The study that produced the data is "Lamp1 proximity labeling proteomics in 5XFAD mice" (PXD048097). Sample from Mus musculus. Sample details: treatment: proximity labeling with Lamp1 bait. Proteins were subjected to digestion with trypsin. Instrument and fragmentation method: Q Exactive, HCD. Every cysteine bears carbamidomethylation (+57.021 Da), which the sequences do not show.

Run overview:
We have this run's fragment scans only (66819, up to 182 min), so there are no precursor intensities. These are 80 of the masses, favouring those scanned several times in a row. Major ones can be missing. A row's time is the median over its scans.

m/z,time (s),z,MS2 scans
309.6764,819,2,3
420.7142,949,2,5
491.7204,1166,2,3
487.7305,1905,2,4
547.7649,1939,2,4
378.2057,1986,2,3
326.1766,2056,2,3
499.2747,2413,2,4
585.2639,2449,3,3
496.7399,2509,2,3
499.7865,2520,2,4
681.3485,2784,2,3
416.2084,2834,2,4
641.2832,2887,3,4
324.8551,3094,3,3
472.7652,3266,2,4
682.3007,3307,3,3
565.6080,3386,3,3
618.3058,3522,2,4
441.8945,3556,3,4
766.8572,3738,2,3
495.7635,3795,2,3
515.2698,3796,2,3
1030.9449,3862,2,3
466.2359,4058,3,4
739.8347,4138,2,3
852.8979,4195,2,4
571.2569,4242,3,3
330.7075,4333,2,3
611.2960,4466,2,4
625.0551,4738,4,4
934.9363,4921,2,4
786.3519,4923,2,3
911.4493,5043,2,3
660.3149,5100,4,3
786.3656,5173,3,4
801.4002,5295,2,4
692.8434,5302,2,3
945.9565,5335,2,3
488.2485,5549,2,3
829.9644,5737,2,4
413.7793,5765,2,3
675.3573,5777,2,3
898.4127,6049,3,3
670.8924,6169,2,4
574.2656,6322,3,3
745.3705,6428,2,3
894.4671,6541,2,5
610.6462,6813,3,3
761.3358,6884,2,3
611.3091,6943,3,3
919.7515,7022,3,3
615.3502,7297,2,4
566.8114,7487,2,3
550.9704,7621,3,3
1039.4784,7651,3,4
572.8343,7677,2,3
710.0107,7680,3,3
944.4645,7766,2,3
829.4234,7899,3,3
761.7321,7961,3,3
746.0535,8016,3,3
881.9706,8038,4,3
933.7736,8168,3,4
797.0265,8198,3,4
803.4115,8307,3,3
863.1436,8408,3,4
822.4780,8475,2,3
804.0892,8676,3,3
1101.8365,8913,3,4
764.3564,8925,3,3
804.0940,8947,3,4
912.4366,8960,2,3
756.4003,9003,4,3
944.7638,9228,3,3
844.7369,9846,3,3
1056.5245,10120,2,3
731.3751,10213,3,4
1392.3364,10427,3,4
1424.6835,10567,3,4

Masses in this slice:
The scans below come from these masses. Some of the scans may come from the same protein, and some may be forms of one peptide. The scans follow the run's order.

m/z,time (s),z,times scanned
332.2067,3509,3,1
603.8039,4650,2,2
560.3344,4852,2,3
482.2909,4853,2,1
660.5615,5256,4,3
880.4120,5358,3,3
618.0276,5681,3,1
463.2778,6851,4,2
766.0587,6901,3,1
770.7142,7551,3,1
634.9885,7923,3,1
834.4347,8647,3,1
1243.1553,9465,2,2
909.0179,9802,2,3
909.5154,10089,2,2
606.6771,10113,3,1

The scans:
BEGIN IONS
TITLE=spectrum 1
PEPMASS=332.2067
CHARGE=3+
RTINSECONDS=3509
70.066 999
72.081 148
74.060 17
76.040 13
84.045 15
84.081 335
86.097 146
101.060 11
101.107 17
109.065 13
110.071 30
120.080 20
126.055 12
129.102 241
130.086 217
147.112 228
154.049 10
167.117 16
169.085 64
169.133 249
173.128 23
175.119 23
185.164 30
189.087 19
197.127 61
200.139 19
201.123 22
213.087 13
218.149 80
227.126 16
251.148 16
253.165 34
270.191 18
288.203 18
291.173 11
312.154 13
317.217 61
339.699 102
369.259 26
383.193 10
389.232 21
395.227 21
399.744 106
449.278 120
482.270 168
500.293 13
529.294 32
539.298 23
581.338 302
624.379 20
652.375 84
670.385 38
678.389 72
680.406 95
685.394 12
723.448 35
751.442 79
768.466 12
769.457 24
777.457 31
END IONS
Fragment matches: 70.066 is immonium P; 84.081 is immonium K-NH3; 169.133 is a2; 129.102 is y1-H2O; 147.112 is y1; 130.086 is y1-NH3; 482.270 is internal IRPD; 72.081 is immonium V; 86.097 is immonium L/I; 449.278 is y8^2; 399.744 is y7^2; 339.699 is b6^2; 218.149 is y2; 678.389 is b6; 197.127 is b2; 317.217 is y3; 529.294 is y5; 777.457 is b7; 369.259 is internal VIR; 201.123 is y2-NH3; 389.232 is b7^2; 200.139 is y2-H2O; 270.191 is internal IR; 101.107 is immonium K; 74.060 is y1^2; 312.154 is internal PDV; 213.087 is internal PD; 685.394 is y6; 383.193 is internal PDVA
Assignment: PVIRPDVAK
Posterior probability: 99%

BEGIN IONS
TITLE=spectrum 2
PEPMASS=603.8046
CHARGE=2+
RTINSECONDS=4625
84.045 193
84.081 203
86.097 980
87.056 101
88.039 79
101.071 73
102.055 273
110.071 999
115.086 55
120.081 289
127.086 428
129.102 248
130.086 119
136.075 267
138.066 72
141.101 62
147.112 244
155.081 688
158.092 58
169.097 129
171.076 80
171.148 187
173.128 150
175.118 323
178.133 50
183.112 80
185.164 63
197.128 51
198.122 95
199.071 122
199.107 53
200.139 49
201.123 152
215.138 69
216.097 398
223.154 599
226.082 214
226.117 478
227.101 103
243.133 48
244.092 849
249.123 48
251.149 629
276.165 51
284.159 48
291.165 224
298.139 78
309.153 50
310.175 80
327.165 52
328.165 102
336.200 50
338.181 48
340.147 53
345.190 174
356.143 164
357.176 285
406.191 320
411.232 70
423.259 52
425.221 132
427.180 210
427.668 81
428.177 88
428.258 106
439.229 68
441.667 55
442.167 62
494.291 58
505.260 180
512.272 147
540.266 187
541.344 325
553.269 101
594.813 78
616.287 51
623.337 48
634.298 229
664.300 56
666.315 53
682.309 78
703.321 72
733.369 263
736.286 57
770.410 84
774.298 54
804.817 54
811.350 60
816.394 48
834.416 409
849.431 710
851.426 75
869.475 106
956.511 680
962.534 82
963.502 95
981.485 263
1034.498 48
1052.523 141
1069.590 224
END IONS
Fragment matches: 155.081 is b2; 226.117 is b3; 127.086 is a2; 834.416 is y8; 406.191 is y4; 120.081 is immonium F; 102.055 is immonium E; 733.369 is y7; 981.485 is y9; 129.102 is y1-H2O; 147.112 is y1; 634.298 is y6; 291.165 is y3; 84.081 is immonium K-NH3; 84.045 is immonium E-H2O; 505.260 is y5; 1052.523 is y10; 130.086 is y1-NH3; 198.122 is a3; 88.039 is immonium D; 616.287 is y6-H2O
Assignment: GPAFTVEVDGSK
Posterior probability: 99%

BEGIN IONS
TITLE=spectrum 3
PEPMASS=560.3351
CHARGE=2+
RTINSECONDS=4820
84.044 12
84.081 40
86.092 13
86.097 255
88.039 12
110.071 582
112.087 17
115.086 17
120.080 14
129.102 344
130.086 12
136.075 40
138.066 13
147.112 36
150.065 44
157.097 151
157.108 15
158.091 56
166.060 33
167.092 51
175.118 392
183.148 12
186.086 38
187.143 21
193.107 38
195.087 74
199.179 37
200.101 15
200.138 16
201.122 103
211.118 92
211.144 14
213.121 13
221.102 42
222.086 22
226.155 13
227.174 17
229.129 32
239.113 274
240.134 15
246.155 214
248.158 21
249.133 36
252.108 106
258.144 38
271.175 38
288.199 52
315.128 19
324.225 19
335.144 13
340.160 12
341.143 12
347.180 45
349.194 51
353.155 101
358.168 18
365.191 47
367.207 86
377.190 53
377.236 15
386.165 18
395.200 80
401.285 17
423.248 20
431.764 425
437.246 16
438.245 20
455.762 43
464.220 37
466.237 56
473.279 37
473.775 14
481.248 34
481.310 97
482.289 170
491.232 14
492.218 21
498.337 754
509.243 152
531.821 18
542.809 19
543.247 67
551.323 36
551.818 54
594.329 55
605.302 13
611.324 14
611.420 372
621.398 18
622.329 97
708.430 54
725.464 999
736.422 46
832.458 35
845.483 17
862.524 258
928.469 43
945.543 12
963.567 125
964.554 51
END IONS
Fragment matches: 725.464 is y6; 498.337 is y4; 110.071 is immonium H; 431.764 is y7^2; 175.118 is y1; 611.420 is y5; 129.102 is a2; 239.113 is internal TH; 862.524 is y7; 86.097 is immonium L/I; 482.289 is y8^2; 509.243 is b5; 157.097 is b2; 963.567 is y8; 252.108 is internal HN; 201.122 is internal VT; 353.155 is internal THN; 622.329 is b6; 481.310 is y4-NH3; 211.118 is internal TH-CO; 367.207 is a4; 395.200 is b4; 158.091 is y1-NH3; 466.237 is internal THNI; 594.329 is a6; 708.430 is y6-NH3; 551.818 is parent-NH3^2; 377.190 is b4-H2O; 288.199 is y2; 365.191 is internal HNI; 221.102 is internal TH-H2O; 271.175 is y2-NH3; 258.144 is b3; 199.179 is internal LL-CO; 473.279 is b9^2; 551.323 is parent-H2O^2; 832.458 is b8; 481.248 is a5; 492.218 is b5-NH3; 423.248 is y7-NH3^2; 324.225 is internal IPL; 531.821 is y9^2; 401.285 is y3; 112.087 is immonium R-NH3; 227.174 is internal LL; 240.134 is b3-H2O; 157.108 is y1-H2O; 211.144 is internal IP; 491.232 is b5-H2O; 473.775 is y8-NH3^2; 605.302 is b6-NH3; 335.144 is internal THN-H2O; 945.543 is b9; 183.148 is internal IP-CO
Assignment: GVTHNIPLLR
Posterior probability: 99%

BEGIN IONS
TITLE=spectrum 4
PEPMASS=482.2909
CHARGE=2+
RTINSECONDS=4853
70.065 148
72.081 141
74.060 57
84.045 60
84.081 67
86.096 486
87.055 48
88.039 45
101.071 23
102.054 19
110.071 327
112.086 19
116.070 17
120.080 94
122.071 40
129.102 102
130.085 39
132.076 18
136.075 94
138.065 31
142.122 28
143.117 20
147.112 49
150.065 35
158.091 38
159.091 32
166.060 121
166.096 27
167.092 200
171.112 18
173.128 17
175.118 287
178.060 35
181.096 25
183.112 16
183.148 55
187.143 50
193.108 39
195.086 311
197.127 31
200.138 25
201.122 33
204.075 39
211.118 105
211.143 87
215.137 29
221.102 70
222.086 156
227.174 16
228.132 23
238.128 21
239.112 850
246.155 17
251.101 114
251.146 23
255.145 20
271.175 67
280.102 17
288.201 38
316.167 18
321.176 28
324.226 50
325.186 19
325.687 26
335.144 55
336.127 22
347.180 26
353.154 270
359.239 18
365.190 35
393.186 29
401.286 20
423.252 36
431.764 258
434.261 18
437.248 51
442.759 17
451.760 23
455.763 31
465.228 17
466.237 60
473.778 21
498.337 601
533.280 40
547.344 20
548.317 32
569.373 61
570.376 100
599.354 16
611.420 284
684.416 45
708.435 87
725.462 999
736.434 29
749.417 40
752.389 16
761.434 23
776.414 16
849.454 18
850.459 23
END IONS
Relative to scan 3, the neutral mass is about 156.09 Da lighter. Shared peaks include that scan's y1, y2, y3, y4, y5, y6 and y7^2. Shifted by that mass: scan 3's b4 to 239.112 (b2 here), b5 to 353.154 (b3 here), b6 to 466.237 (b4 here).
Fragment matches: 725.462 is y6; 239.112 is b2; 498.337 is y4; 86.096 is immonium L/I; 110.071 is immonium H; 175.118 is y1; 611.420 is y5; 353.154 is b3; 431.764 is y7^2; 70.065 is immonium P; 211.118 is a2; 708.435 is y6-NH3; 211.143 is internal IP; 221.102 is b2-H2O; 271.175 is y2-NH3; 466.237 is b4; 74.060 is a1; 183.148 is internal IP-CO; 335.144 is b3-H2O; 324.226 is internal IPL; 87.055 is immonium N; 158.091 is y1-NH3; 288.201 is y2; 423.252 is y7-NH3^2; 365.190 is internal HNI; 200.138 is internal NI-CO; 228.132 is internal NI; 336.127 is b3-NH3; 473.778 is parent-NH3^2; 401.286 is y3; 325.186 is internal NIP; 112.086 is immonium R-NH3; 227.174 is internal LL
Assignment: THNIPLLR
Posterior probability: 99%

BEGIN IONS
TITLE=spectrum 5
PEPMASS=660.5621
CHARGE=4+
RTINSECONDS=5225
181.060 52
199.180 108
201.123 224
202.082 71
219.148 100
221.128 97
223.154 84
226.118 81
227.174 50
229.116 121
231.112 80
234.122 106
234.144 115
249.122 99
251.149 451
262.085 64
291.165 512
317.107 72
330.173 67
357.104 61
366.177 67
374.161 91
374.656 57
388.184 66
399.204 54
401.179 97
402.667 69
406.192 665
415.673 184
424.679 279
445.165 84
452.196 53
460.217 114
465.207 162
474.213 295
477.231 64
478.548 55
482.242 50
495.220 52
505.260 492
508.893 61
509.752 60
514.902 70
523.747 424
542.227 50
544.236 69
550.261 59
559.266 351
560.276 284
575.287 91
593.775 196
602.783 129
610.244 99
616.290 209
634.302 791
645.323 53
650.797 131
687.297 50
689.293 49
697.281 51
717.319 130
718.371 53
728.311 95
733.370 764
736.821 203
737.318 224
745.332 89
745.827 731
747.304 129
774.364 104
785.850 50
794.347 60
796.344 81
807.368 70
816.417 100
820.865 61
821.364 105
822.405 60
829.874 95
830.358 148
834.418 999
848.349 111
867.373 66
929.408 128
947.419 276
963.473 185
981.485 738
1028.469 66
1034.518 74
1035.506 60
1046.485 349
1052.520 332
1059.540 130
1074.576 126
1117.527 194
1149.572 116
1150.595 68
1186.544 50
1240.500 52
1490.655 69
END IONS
Compared with scan 2, this peptide measures about 1432.62 Da heavier. Shared peaks include that scan's y3, y4, y5, y6, y7, y8, y9 and y10.
Fragment matches: 834.418 is y8; 634.302 is y6; 733.370 is y7; 981.485 is y9; 745.827 is b14^2; 406.192 is y4; 291.165 is y3; 505.260 is y5; 251.149 is b2; 523.747 is b9^2; 559.266 is b10^2; 1046.485 is b9; 1052.520 is y10; 474.213 is b8^2; 424.679 is b7^2; 947.419 is b8; 737.318 is b14-NH3^2; 201.123 is internal TV; 616.290 is y6-H2O; 736.821 is b14-H2O^2; 593.775 is b11-H2O^2; 1117.527 is b10; 963.473 is y9-H2O; 415.673 is b7-H2O^2; 465.207 is b8-H2O^2; 650.797 is b12-H2O^2; 717.319 is b13^2; 602.783 is b11^2; 747.304 is b6; 929.408 is b8-H2O; 229.116 is internal VE; 1149.572 is y11; 234.144 is y2; 848.349 is b7; 821.364 is b16-NH3^2; 249.122 is internal FT; 610.244 is b5; 221.128 is internal FT-CO; 829.874 is b16^2; 575.287 is y11^2; 223.154 is a2; 226.118 is internal GPA; 231.112 is internal FT-H2O; 1034.518 is y10-H2O; 317.107 is internal SNN(deam); 202.082 is internal SN; 1490.655 is b14; 366.177 is b3; 388.184 is y4-H2O; 1028.469 is b9-H2O; 477.231 is internal FTVE; 820.865 is b16-H2O^2; 794.347 is b15^2; 550.261 is b10-H2O^2; 478.548 is b13^3; 645.323 is internal PAFTVE; 495.220 is b4; 1186.544 is b11-H2O; 482.242 is y9-H2O^2
Assignment: LHDEDHTVVASNN(deam)GPAFTVEVDGSK
Posterior probability: 85%
Competing matches: LHDEDHTVVASN(deam)NGPAFTVEVDGSK [15%]

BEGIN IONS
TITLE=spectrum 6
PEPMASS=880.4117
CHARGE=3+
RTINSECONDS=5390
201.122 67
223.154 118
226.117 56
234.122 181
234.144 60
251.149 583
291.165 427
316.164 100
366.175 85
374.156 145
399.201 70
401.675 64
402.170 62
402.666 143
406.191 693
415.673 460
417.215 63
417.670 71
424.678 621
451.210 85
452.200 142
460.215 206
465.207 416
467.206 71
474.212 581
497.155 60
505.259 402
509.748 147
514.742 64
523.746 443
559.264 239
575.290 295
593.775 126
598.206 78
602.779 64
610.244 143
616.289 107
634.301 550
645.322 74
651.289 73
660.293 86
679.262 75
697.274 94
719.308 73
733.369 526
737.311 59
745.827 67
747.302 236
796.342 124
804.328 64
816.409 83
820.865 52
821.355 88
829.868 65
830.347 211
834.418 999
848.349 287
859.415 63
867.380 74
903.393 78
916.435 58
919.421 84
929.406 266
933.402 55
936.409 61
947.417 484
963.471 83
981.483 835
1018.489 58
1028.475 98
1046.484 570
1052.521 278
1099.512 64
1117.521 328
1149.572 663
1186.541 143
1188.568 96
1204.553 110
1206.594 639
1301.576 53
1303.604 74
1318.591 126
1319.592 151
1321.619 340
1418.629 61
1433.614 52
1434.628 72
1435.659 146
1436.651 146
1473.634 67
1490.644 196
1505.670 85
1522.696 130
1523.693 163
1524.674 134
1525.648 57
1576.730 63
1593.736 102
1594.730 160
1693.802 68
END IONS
The same neutral mass as scan 5, at another charge, but 3 min later. Shared peaks include that scan's y5, y6, y7, y8, y9, y10, y11 and y11^2.
Fragment matches: 834.418 is y8; 981.483 is y9; 406.191 is y4; 1149.572 is y11; 1206.594 is y12; 424.678 is b7^2; 251.149 is b2; 474.212 is b8^2; 1046.484 is b9; 634.301 is y6; 733.369 is y7; 947.417 is b8; 415.673 is b7-H2O^2; 523.746 is b9^2; 291.165 is y3; 465.207 is b8-H2O^2; 505.259 is y5; 1321.619 is y13; 1117.521 is b10; 575.290 is y11^2; 848.349 is b7; 1052.521 is y10; 929.406 is b8-H2O; 559.264 is b10^2; 747.302 is b6; 1490.644 is b14; 1523.693 is y15 iso1; 1594.730 is y16 iso1; 1319.592 is b12 iso1; 1436.651 is y14 iso1; 1435.659 is y14; 374.156 is b6^2; 1186.541 is b11-H2O; 610.244 is b5; 1522.696 is y15; 1318.591 is b12; 593.775 is b11-H2O^2; 223.154 is a2; 1204.553 is b11; 616.289 is y6-H2O; 1593.736 is y16; 316.164 is internal PAF; 1028.475 is b9-H2O; 821.355 is b16-NH3^2; 366.175 is b3; 1505.670 is y15-NH3; 919.421 is a8; 963.471 is y9-H2O; 816.409 is y8-H2O; 645.322 is internal PAFTVE; 1303.604 is y13-H2O; 651.289 is b12-NH3^2; 719.308 is a6; 1434.628 is b13 iso1; 745.827 is b14^2; 201.122 is internal TV; 829.868 is b16^2; 514.742 is b9-H2O^2; 602.779 is b11^2; 1099.512 is b10-H2O; 1418.629 is y14-NH3; 234.144 is y2; 737.311 is b14-NH3^2; 1018.489 is a9; 226.117 is internal GPA; 1301.576 is b12-NH3; 1433.614 is b13; 820.865 is b16-H2O^2
Assignment: LHDEDHTVVASNN(deam)GPAFTVEVDGSK
Posterior probability: 95%
Competing matches: LHDEDHTVVASN(deam)NGPAFTVEVDGSK [5%]

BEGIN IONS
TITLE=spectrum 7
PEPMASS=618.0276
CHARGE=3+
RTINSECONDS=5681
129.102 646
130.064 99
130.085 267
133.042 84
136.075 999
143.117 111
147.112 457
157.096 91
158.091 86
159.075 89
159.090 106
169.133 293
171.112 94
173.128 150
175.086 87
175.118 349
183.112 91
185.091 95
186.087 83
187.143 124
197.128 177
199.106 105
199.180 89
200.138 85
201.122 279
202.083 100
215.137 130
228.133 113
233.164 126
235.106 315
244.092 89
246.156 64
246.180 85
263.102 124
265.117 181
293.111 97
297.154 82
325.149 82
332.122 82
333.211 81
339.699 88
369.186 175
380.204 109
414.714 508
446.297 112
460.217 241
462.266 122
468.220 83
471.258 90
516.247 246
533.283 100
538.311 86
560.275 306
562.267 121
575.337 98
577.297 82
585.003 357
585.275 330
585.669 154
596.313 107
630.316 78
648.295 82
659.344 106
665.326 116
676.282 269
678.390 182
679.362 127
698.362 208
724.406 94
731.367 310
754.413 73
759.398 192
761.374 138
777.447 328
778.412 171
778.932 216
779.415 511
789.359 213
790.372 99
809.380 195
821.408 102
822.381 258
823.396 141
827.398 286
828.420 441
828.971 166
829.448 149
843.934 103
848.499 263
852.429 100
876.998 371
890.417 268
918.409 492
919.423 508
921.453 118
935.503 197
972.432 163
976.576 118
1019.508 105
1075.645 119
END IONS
Fragment matches: 129.102 is y1-H2O; 147.112 is y1; 876.998 is y15^2; 585.003 is y15^3; 777.447 is b7; 169.133 is a2; 130.085 is y1-NH3; 778.932 is y13^2; 759.398 is y6-H2O; 197.128 is b2; 215.137 is y4-NH3^2; 1075.645 is b10; 446.297 is y4; 380.204 is y6-H2O^2; 159.090 is immonium W; 575.337 is y5; 538.311 is y9^2; 246.180 is y2; 333.211 is y3
Assignment: VPVIRPDVAKW(ox)ELSVK
Posterior probability: 90%

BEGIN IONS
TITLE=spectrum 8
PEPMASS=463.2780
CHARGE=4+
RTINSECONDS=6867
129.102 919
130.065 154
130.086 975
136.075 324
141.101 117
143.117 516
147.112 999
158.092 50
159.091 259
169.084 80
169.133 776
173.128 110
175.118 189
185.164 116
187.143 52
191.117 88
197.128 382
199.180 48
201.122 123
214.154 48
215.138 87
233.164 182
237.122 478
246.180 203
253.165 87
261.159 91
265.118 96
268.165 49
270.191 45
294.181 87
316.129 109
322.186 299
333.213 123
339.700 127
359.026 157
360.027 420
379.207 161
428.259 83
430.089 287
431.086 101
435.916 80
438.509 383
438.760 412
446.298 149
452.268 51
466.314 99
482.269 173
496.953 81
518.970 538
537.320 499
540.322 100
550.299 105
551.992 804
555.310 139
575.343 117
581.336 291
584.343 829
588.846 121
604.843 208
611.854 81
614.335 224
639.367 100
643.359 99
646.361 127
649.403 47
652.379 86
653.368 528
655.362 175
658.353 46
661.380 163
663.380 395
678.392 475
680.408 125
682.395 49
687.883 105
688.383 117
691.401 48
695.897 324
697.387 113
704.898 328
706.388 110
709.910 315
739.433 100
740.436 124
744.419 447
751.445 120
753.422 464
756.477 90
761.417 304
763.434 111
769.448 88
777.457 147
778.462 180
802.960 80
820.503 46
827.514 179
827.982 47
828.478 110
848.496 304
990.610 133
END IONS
Relative to scan 7, this peptide measures about 1.98 Da lighter. Recurring here: scan 7's b2, b7, y1, y2, y3, y4 and y5. Shifted by that mass, divided by the ion's charge: scan 7's y9^2 to 537.320, y15^3 to 584.343.
Fragment matches: 147.112 is y1; 130.086 is y1-NH3; 129.102 is y1-H2O; 584.343 is y15^3; 551.992 is y14^3; 169.133 is a2; 518.970 is y13^3; 537.320 is y9^2; 678.392 is internal PVIRPD; 438.760 is y15^4 iso1; 438.509 is y15^4; 197.128 is b2; 761.417 is y6; 159.091 is immonium W; 246.180 is y2; 482.269 is internal IRPD; 446.298 is y4; 777.457 is b7; 333.213 is y3; 575.343 is y5; 643.359 is y11^2; 466.314 is internal PVIR; 215.138 is y4-NH3^2; 802.960 is b14^2; 452.268 is y7^2
Assignment: VPVIRPDVAK(me)WELSVK
Posterior probability: 90%

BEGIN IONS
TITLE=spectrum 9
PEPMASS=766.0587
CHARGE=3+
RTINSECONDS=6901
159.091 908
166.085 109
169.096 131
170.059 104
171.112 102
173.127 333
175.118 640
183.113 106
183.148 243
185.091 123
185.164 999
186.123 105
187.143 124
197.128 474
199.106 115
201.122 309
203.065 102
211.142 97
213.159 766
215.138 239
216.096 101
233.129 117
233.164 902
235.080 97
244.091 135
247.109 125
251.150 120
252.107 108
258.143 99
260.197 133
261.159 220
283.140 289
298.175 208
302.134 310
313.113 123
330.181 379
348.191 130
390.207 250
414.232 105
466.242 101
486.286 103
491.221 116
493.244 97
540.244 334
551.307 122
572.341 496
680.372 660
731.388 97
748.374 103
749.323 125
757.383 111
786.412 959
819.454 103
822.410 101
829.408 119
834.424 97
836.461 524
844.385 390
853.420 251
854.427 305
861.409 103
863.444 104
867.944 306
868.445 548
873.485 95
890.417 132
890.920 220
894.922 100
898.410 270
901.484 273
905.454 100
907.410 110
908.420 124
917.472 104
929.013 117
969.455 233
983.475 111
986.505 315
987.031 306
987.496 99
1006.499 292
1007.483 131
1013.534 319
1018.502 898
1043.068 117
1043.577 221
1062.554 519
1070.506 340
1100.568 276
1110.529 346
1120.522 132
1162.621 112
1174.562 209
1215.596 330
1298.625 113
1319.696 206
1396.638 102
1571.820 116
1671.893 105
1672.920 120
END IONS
Fragment matches: 786.412 is y14^2; 233.164 is a2; 1018.502 is y18^2; 680.372 is y12^2; 175.118 is y1; 868.445 is y15^2 iso1; 330.181 is b3-H2O; 1013.534 is y9; 302.134 is internal SDV; 867.944 is y15^2; 261.159 is b2; 348.191 is b3; 1571.820 is y14; 917.472 is y16^2; 819.454 is y7; 822.410 is b7
Assignment: FLSDVYPDGFK(me)GHTLTLSER
Posterior probability: 85%

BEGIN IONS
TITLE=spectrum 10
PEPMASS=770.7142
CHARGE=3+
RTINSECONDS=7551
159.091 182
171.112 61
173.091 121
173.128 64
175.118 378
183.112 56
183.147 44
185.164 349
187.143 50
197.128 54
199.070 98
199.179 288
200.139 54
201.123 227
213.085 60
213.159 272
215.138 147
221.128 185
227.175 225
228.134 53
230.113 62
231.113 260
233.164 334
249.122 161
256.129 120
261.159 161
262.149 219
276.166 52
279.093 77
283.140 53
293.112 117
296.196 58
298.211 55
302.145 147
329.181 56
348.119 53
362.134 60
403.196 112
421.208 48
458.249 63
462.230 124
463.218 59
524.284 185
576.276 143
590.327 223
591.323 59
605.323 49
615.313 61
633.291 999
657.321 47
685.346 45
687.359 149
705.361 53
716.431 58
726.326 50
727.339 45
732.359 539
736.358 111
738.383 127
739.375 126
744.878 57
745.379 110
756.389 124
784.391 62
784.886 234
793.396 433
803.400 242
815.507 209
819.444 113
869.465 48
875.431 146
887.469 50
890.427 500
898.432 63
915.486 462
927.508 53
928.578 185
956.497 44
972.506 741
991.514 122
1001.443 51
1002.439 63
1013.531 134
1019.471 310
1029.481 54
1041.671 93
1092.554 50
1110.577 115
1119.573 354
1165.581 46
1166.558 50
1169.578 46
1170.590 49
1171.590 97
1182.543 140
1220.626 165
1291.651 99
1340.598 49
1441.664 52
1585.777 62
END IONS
Compared with scan 9, this peptide measures about 13.97 Da heavier. Shared peaks include that scan's b2, y1, y7 and y9. Moved by the same mass, divided by the ion's charge: that scan's y12^2 to 687.359, y14 to 1585.777, y14^2 to 793.396.
Fragment matches: 793.396 is y14^2; 175.118 is y1; 233.164 is a2; 784.886 is y14-NH3^2; 261.159 is b2; 687.359 is y12^2; 1013.531 is y9; 819.444 is y7; 736.358 is y13-NH3^2; 784.391 is y14-H2O^2; 1585.777 is y14; 463.218 is b4; 744.878 is y13^2; 605.323 is y5
Assignment: FLSDVYPDGFK(fo)GHTLTLSER
Posterior probability: 85%

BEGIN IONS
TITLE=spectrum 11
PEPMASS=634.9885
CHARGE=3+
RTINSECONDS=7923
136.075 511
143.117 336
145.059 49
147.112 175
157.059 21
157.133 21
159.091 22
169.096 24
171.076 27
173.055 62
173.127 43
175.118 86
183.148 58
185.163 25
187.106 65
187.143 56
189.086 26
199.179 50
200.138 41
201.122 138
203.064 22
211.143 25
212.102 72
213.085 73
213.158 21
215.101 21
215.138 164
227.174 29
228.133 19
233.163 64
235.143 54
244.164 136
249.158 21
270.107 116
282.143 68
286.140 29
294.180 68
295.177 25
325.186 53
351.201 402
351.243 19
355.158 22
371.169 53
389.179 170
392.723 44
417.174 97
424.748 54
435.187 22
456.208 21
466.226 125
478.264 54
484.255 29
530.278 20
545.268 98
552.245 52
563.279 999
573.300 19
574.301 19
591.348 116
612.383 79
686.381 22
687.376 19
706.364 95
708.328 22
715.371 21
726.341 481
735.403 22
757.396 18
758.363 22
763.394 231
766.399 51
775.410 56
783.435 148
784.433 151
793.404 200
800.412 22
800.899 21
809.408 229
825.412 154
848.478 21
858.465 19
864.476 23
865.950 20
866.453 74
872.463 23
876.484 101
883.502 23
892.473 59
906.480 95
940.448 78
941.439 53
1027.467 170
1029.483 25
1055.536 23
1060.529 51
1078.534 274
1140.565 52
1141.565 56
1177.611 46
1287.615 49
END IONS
Fragment matches: 563.279 is y5; 136.075 is immonium Y; 726.341 is y6; 351.201 is y3; 1078.534 is b10; 763.394 is b7; 809.408 is y14^2; 147.112 is y1; 1027.467 is y9; 825.412 is y7; 201.122 is internal IS; 244.164 is internal TK(me); 466.226 is y4; 270.107 is internal PDG; 876.484 is b8; 545.268 is y5-H2O; 417.174 is internal PDGF; 706.364 is y12-H2O^2; 213.085 is internal PD; 294.180 is y2; 282.143 is y5^2; 187.106 is internal DV-CO; 173.055 is b2; 478.264 is internal STK(me)F; 1060.529 is b10-H2O; 145.059 is a2; 1287.615 is y11; 1177.611 is b11; 173.127 is internal IS-CO; 286.140 is b3; 171.076 is internal ST-H2O; 189.086 is internal ST; 355.158 is b4-H2O; 735.403 is a7; 708.328 is y6-H2O; 203.064 is internal SD; 456.208 is b5-H2O; 215.101 is internal DV; 848.478 is a8; 800.899 is y14-NH3^2; 715.371 is y12^2; 865.950 is y15^2; 858.465 is b8-H2O
Assignment: GDISTK(me)FLSDVYPDGFK
Posterior probability: 90%

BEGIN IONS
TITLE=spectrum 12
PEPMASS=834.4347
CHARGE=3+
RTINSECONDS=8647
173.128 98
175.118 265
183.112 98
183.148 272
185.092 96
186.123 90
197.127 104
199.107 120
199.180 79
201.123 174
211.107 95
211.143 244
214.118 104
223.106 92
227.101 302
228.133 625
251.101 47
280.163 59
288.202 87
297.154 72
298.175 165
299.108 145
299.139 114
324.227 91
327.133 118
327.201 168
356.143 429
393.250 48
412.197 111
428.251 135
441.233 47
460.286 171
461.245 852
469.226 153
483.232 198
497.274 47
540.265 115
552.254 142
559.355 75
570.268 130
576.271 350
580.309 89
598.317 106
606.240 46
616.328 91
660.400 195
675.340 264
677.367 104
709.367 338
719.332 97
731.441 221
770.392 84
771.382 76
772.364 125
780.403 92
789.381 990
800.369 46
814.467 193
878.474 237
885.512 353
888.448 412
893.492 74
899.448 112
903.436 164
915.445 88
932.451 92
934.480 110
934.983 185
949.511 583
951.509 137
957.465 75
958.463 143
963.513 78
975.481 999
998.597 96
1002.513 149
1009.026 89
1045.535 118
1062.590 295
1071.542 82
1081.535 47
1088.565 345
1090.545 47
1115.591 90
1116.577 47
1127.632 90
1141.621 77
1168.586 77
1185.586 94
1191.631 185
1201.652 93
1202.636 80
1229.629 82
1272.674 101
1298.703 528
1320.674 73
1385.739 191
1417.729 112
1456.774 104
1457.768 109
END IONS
Fragment matches: 975.481 is y9; 789.381 is y7; 461.245 is y4; 228.133 is b2; 1298.703 is y12; 888.448 is y8; 576.271 is y5; 1088.565 is y10; 183.148 is internal PL-CO; 175.118 is y1; 675.340 is y6; 211.143 is internal PL; 1385.739 is y13; 934.983 is y17-NH3^2; 201.123 is internal VT; 327.201 is b3; 298.175 is internal SPL; 958.463 is y9-NH3; 428.251 is b4; 772.364 is y7-NH3; 1045.535 is b9; 934.480 is y17-H2O^2; 1457.768 is y14 iso1; 598.317 is b6-H2O; 214.118 is internal NV; 1456.774 is y14; 183.112 is internal VT-H2O; 173.128 is internal VT-CO; 185.092 is internal SP; 211.107 is b2-NH3; 1185.586 is b11-H2O; 1201.652 is y11; 932.451 is b8; 324.227 is internal PLL; 616.328 is b6; 186.123 is internal NV-CO; 1071.542 is y10-NH3; 957.465 is y9-H2O; 280.163 is internal SPL-H2O; 497.274 is b5-H2O; 1116.577 is b10
Assignment: LNVTSTW(ox)NLASPLLSVNVDGTQR
Posterior probability: 75%

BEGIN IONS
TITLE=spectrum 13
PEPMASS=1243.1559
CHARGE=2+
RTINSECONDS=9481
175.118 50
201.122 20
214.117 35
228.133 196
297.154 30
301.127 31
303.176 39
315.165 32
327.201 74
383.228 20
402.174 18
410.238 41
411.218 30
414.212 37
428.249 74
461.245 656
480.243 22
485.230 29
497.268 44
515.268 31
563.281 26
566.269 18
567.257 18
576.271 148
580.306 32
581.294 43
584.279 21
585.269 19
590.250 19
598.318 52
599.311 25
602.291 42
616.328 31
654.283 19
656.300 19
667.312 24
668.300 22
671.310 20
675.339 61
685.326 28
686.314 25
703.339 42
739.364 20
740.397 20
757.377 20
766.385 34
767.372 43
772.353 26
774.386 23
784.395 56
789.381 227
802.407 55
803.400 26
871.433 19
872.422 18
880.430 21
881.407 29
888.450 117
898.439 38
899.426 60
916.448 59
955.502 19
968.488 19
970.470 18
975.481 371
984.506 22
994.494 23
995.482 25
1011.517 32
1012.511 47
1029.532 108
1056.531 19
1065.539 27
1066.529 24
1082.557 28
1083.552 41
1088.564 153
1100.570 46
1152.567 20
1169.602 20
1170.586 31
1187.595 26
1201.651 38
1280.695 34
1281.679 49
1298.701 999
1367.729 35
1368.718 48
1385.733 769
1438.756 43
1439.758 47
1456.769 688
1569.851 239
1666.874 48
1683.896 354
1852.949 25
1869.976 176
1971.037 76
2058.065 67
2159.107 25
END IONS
Fragment matches: 1298.701 is y12; 1385.733 is y13; 1456.769 is y14; 461.245 is y4; 975.481 is y9; 1683.896 is y16; 1569.851 is y15; 789.381 is y7; 228.133 is b2; 1869.976 is y17; 1088.564 is y10; 576.271 is y5; 888.450 is y8; 1029.532 is b9; 1971.037 is y18; 327.201 is b3; 428.249 is b4; 2058.065 is y19; 675.339 is y6; 899.426 is b8-NH3; 916.448 is b8; 784.395 is b7-H2O; 802.407 is b7; 598.318 is b6-H2O; 175.118 is y1; 1281.679 is y12-NH3; 1368.718 is y13-NH3; 1666.874 is y16-NH3; 1012.511 is b9-NH3; 1439.758 is y14-H2O iso1; 1100.570 is b10; 497.268 is b5-H2O; 1438.756 is y14-H2O; 1083.552 is b10-NH3; 410.238 is b4-H2O; 303.176 is y2; 1201.651 is y11; 898.439 is b8-H2O; 414.212 is internal WNL; 214.117 is internal NV; 1367.729 is y13-H2O; 1280.695 is y12-H2O; 315.165 is internal NVT; 1011.517 is b9-H2O; 616.328 is b6; 301.127 is internal WN; 297.154 is internal NVT-H2O; 411.218 is b4-NH3; 1082.557 is b10-H2O; 772.353 is y7-NH3; 1187.595 is b11; 2159.107 is y20; 1852.949 is y17-NH3; 201.122 is internal VT; 402.174 is internal TWN
Assignment: LNVTSTWNLASPLLSVNVDGTQR
Posterior probability: 99%

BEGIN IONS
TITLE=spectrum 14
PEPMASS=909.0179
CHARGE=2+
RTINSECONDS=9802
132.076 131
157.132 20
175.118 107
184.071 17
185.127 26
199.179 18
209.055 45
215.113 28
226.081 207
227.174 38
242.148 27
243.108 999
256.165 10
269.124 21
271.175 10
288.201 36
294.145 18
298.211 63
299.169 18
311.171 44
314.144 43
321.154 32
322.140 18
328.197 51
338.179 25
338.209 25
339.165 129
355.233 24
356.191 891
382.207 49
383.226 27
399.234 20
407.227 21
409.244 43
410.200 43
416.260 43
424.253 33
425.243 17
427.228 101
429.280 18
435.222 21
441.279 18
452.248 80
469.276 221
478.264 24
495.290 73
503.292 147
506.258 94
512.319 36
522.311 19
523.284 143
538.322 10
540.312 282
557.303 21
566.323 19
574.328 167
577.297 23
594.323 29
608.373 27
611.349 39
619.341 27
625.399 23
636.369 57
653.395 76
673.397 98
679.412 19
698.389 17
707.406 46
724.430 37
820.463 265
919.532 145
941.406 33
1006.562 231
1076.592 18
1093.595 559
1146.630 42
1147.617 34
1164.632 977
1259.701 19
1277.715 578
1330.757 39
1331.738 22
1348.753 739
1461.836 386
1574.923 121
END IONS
Fragment matches: 243.108 is b2; 1164.632 is y11; 356.191 is b3; 1348.753 is y13; 1277.715 is y12; 1093.595 is y10; 1461.836 is y14; 540.312 is b5; 820.463 is y7; 1006.562 is y9; 469.276 is b4; 226.081 is b2-NH3; 574.328 is y5; 503.292 is y4; 919.532 is y8; 523.284 is b5-NH3; 339.165 is b3-NH3; 1574.923 is y15; 175.118 is y1; 673.397 is y6; 452.248 is b4-NH3; 653.395 is b6; 298.211 is internal LLA; 636.369 is b6-NH3; 328.197 is a3; 707.406 is b7-NH3; 416.260 is y3; 1146.630 is y11-H2O; 227.174 is internal LL; 724.430 is b7; 288.201 is y2; 512.319 is a5; 215.113 is a2; 242.148 is internal QL; 185.127 is internal LA; 338.179 is b3-H2O; 355.233 is internal QLL; 625.399 is a6; 557.303 is y5-NH3; 157.132 is internal LA-CO; 399.234 is y3-NH3; 1259.701 is y12-H2O; 199.179 is internal LL-CO; 441.279 is a4; 256.165 is internal AIA; 271.175 is y2-NH3
Assignment: NQLLAIASSVFVASQLR
Posterior probability: 99%

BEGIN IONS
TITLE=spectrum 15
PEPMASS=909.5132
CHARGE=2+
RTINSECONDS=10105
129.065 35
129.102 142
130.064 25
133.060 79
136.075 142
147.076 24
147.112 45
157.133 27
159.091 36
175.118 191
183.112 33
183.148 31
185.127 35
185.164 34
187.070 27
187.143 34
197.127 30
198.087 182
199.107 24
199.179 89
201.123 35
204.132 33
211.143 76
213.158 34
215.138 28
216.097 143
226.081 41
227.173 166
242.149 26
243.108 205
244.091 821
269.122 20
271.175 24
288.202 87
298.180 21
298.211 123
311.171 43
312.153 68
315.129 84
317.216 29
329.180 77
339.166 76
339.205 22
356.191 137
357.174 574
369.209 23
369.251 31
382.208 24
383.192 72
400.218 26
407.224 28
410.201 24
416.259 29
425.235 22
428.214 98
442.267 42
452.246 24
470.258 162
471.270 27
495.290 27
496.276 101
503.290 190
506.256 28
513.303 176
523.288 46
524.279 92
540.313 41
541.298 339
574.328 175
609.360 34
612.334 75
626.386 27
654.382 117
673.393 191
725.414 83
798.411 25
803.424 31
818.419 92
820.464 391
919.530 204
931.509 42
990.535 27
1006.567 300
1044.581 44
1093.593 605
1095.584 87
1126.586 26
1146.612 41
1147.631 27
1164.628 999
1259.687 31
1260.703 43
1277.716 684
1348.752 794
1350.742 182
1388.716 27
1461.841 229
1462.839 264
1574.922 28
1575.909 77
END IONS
Against scan 14, the neutral mass is about 0.99 Da heavier. Shared peaks include that scan's y8, y9, y10, y11, y12, y13, y14 and y15. Moved by the same mass: that scan's b2 to 244.091, b3 to 357.174, b4 to 470.258, b5 to 541.298, b6 to 654.382.
Fragment matches: 1164.628 is y11; 244.091 is b2; 1348.752 is y13; 1277.716 is y12; 1093.593 is y10; 357.174 is b3; 820.464 is y7; 541.298 is b5; 1006.567 is y9; 1462.839 is y14 iso1; 1461.841 is y14; 919.530 is y8; 673.393 is y6; 175.118 is y1; 503.290 is y4; 513.303 is a5; 574.328 is y5; 227.173 is internal LL; 470.258 is b4; 216.097 is a2; 298.211 is internal LLA; 654.382 is b6; 199.179 is internal LL-CO; 288.202 is y2; 725.414 is b7; 329.180 is a3; 339.166 is b3-H2O; 523.288 is b5-H2O; 1260.703 is y12-NH3; 442.267 is a4; 226.081 is b2-H2O; 1146.612 is y11-H2O; 185.127 is internal LA; 369.251 is internal LAIA; 416.259 is y3; 1574.922 is y15; 626.386 is a6; 157.133 is internal LA-CO; 400.218 is internal ASQL; 242.149 is internal QL; 271.175 is y2-NH3; 452.246 is b4-H2O
Assignment: N(deam)QLLAIASSVFVASQLR
Posterior probability: 60%
Competing matches: NQ(deam)LLAIASSVFVASQLR [40%]

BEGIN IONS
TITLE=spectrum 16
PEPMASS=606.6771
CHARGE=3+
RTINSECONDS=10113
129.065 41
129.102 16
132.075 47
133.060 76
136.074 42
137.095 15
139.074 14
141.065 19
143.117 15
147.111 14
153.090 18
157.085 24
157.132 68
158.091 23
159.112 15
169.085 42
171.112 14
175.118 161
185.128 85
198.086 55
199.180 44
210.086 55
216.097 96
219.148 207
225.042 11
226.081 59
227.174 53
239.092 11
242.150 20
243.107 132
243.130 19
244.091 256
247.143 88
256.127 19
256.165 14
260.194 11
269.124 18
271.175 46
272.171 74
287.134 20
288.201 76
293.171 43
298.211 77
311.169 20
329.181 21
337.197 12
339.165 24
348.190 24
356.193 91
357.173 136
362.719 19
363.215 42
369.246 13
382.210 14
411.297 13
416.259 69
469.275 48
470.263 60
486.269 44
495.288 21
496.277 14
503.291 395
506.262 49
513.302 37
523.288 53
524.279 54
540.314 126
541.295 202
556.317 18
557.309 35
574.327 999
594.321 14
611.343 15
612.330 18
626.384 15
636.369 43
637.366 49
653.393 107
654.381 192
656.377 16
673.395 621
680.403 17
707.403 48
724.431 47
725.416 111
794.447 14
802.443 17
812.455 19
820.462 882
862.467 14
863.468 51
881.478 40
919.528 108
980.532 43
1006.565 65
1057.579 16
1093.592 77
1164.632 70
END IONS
Relative to scan 14, this peptide measures about 0.99 Da heavier. The peaks in common include that scan's y4, y5, y6, y7, y8, y9, y10 and y11. Shifted by that mass: scan 14's b2 to 244.091, b3 to 357.173, b4 to 470.263, b5 to 541.295, b6 to 654.381.
Fragment matches: 574.327 is y5; 820.462 is y7; 673.395 is y6; 503.291 is y4; 244.091 is b2; 219.148 is internal VF-CO; 541.295 is b5; 654.381 is b6; 175.118 is y1; 357.173 is b3; 725.416 is b7; 919.528 is y8; 216.097 is a2; 247.143 is internal VF; 185.128 is internal LA; 298.211 is internal LLA; 1093.592 is y10; 288.201 is y2; 1164.632 is y11; 416.259 is y3; 157.132 is internal LA-CO; 1006.565 is y9; 470.263 is b4; 226.081 is b2-H2O; 227.174 is internal LL; 523.288 is b5-H2O; 707.403 is b7-H2O; 271.175 is y2-NH3; 199.180 is internal LL-CO; 486.269 is y4-NH3; 980.532 is b10-H2O; 636.369 is b6-H2O; 513.302 is a5; 339.165 is b3-H2O; 158.091 is y1-NH3; 329.181 is a3; 287.134 is internal ASQ; 242.150 is internal QL; 812.455 is b8; 556.317 is y5-H2O; 269.124 is internal ASQ-H2O; 802.443 is y7-H2O; 143.117 is internal VA-CO; 626.384 is a6; 256.165 is internal AIA; 171.112 is internal VA; 369.246 is internal LAIA; 411.297 is internal LLAI; 337.197 is y6^2
Assignment: N(deam)QLLAIASSVFVASQLR
Posterior probability: 95%

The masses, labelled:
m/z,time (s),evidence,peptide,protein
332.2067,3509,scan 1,PVIRPDVAK,Pcca
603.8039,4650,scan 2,GPAFTVEVDGSK,Pcca
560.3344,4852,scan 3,GVTHNIPLLR,Pcca
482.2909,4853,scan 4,THNIPLLR,Pcca
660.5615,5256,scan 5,LHDEDHTVVASNN(deam)GPAFTVEVDGSK (site uncertain),Pcca
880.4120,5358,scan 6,LHDEDHTVVASNN(deam)GPAFTVEVDGSK (site uncertain),Pcca
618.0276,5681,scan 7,VPVIRPDVAKW(ox)ELSVK,Pcca
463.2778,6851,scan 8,VPVIRPDVAK(me)WELSVK,Pcca
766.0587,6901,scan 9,FLSDVYPDGFK(me)GHTLTLSER,Pcca
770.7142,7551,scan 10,FLSDVYPDGFK(fo)GHTLTLSER,Pcca
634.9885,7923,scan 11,GDISTK(me)FLSDVYPDGFK,Pcca
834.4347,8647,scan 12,LNVTSTW(ox)NLASPLLSVNVDGTQR (uncertain),"Pcca, if the peptide is right"
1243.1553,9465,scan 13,LNVTSTWNLASPLLSVNVDGTQR,Pcca
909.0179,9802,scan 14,NQLLAIASSVFVASQLR,Pcca
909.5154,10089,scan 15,N(deam)QLLAIASSVFVASQLR (site uncertain),Pcca
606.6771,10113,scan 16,N(deam)QLLAIASSVFVASQLR,Pcca

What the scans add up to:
- Scans 1, 2, 3, 4, 5, 6, 7, 8, 9, 10, 11, 13, 14, 15 and 16: 10 peptides of Propionyl-CoA carboxylase alpha chain, mitochondrial (Pcca, Q91ZA3). These scans cover residues 473-482, 493-535 and 545-608 of its 724 residues. Scan 12 may belong here too.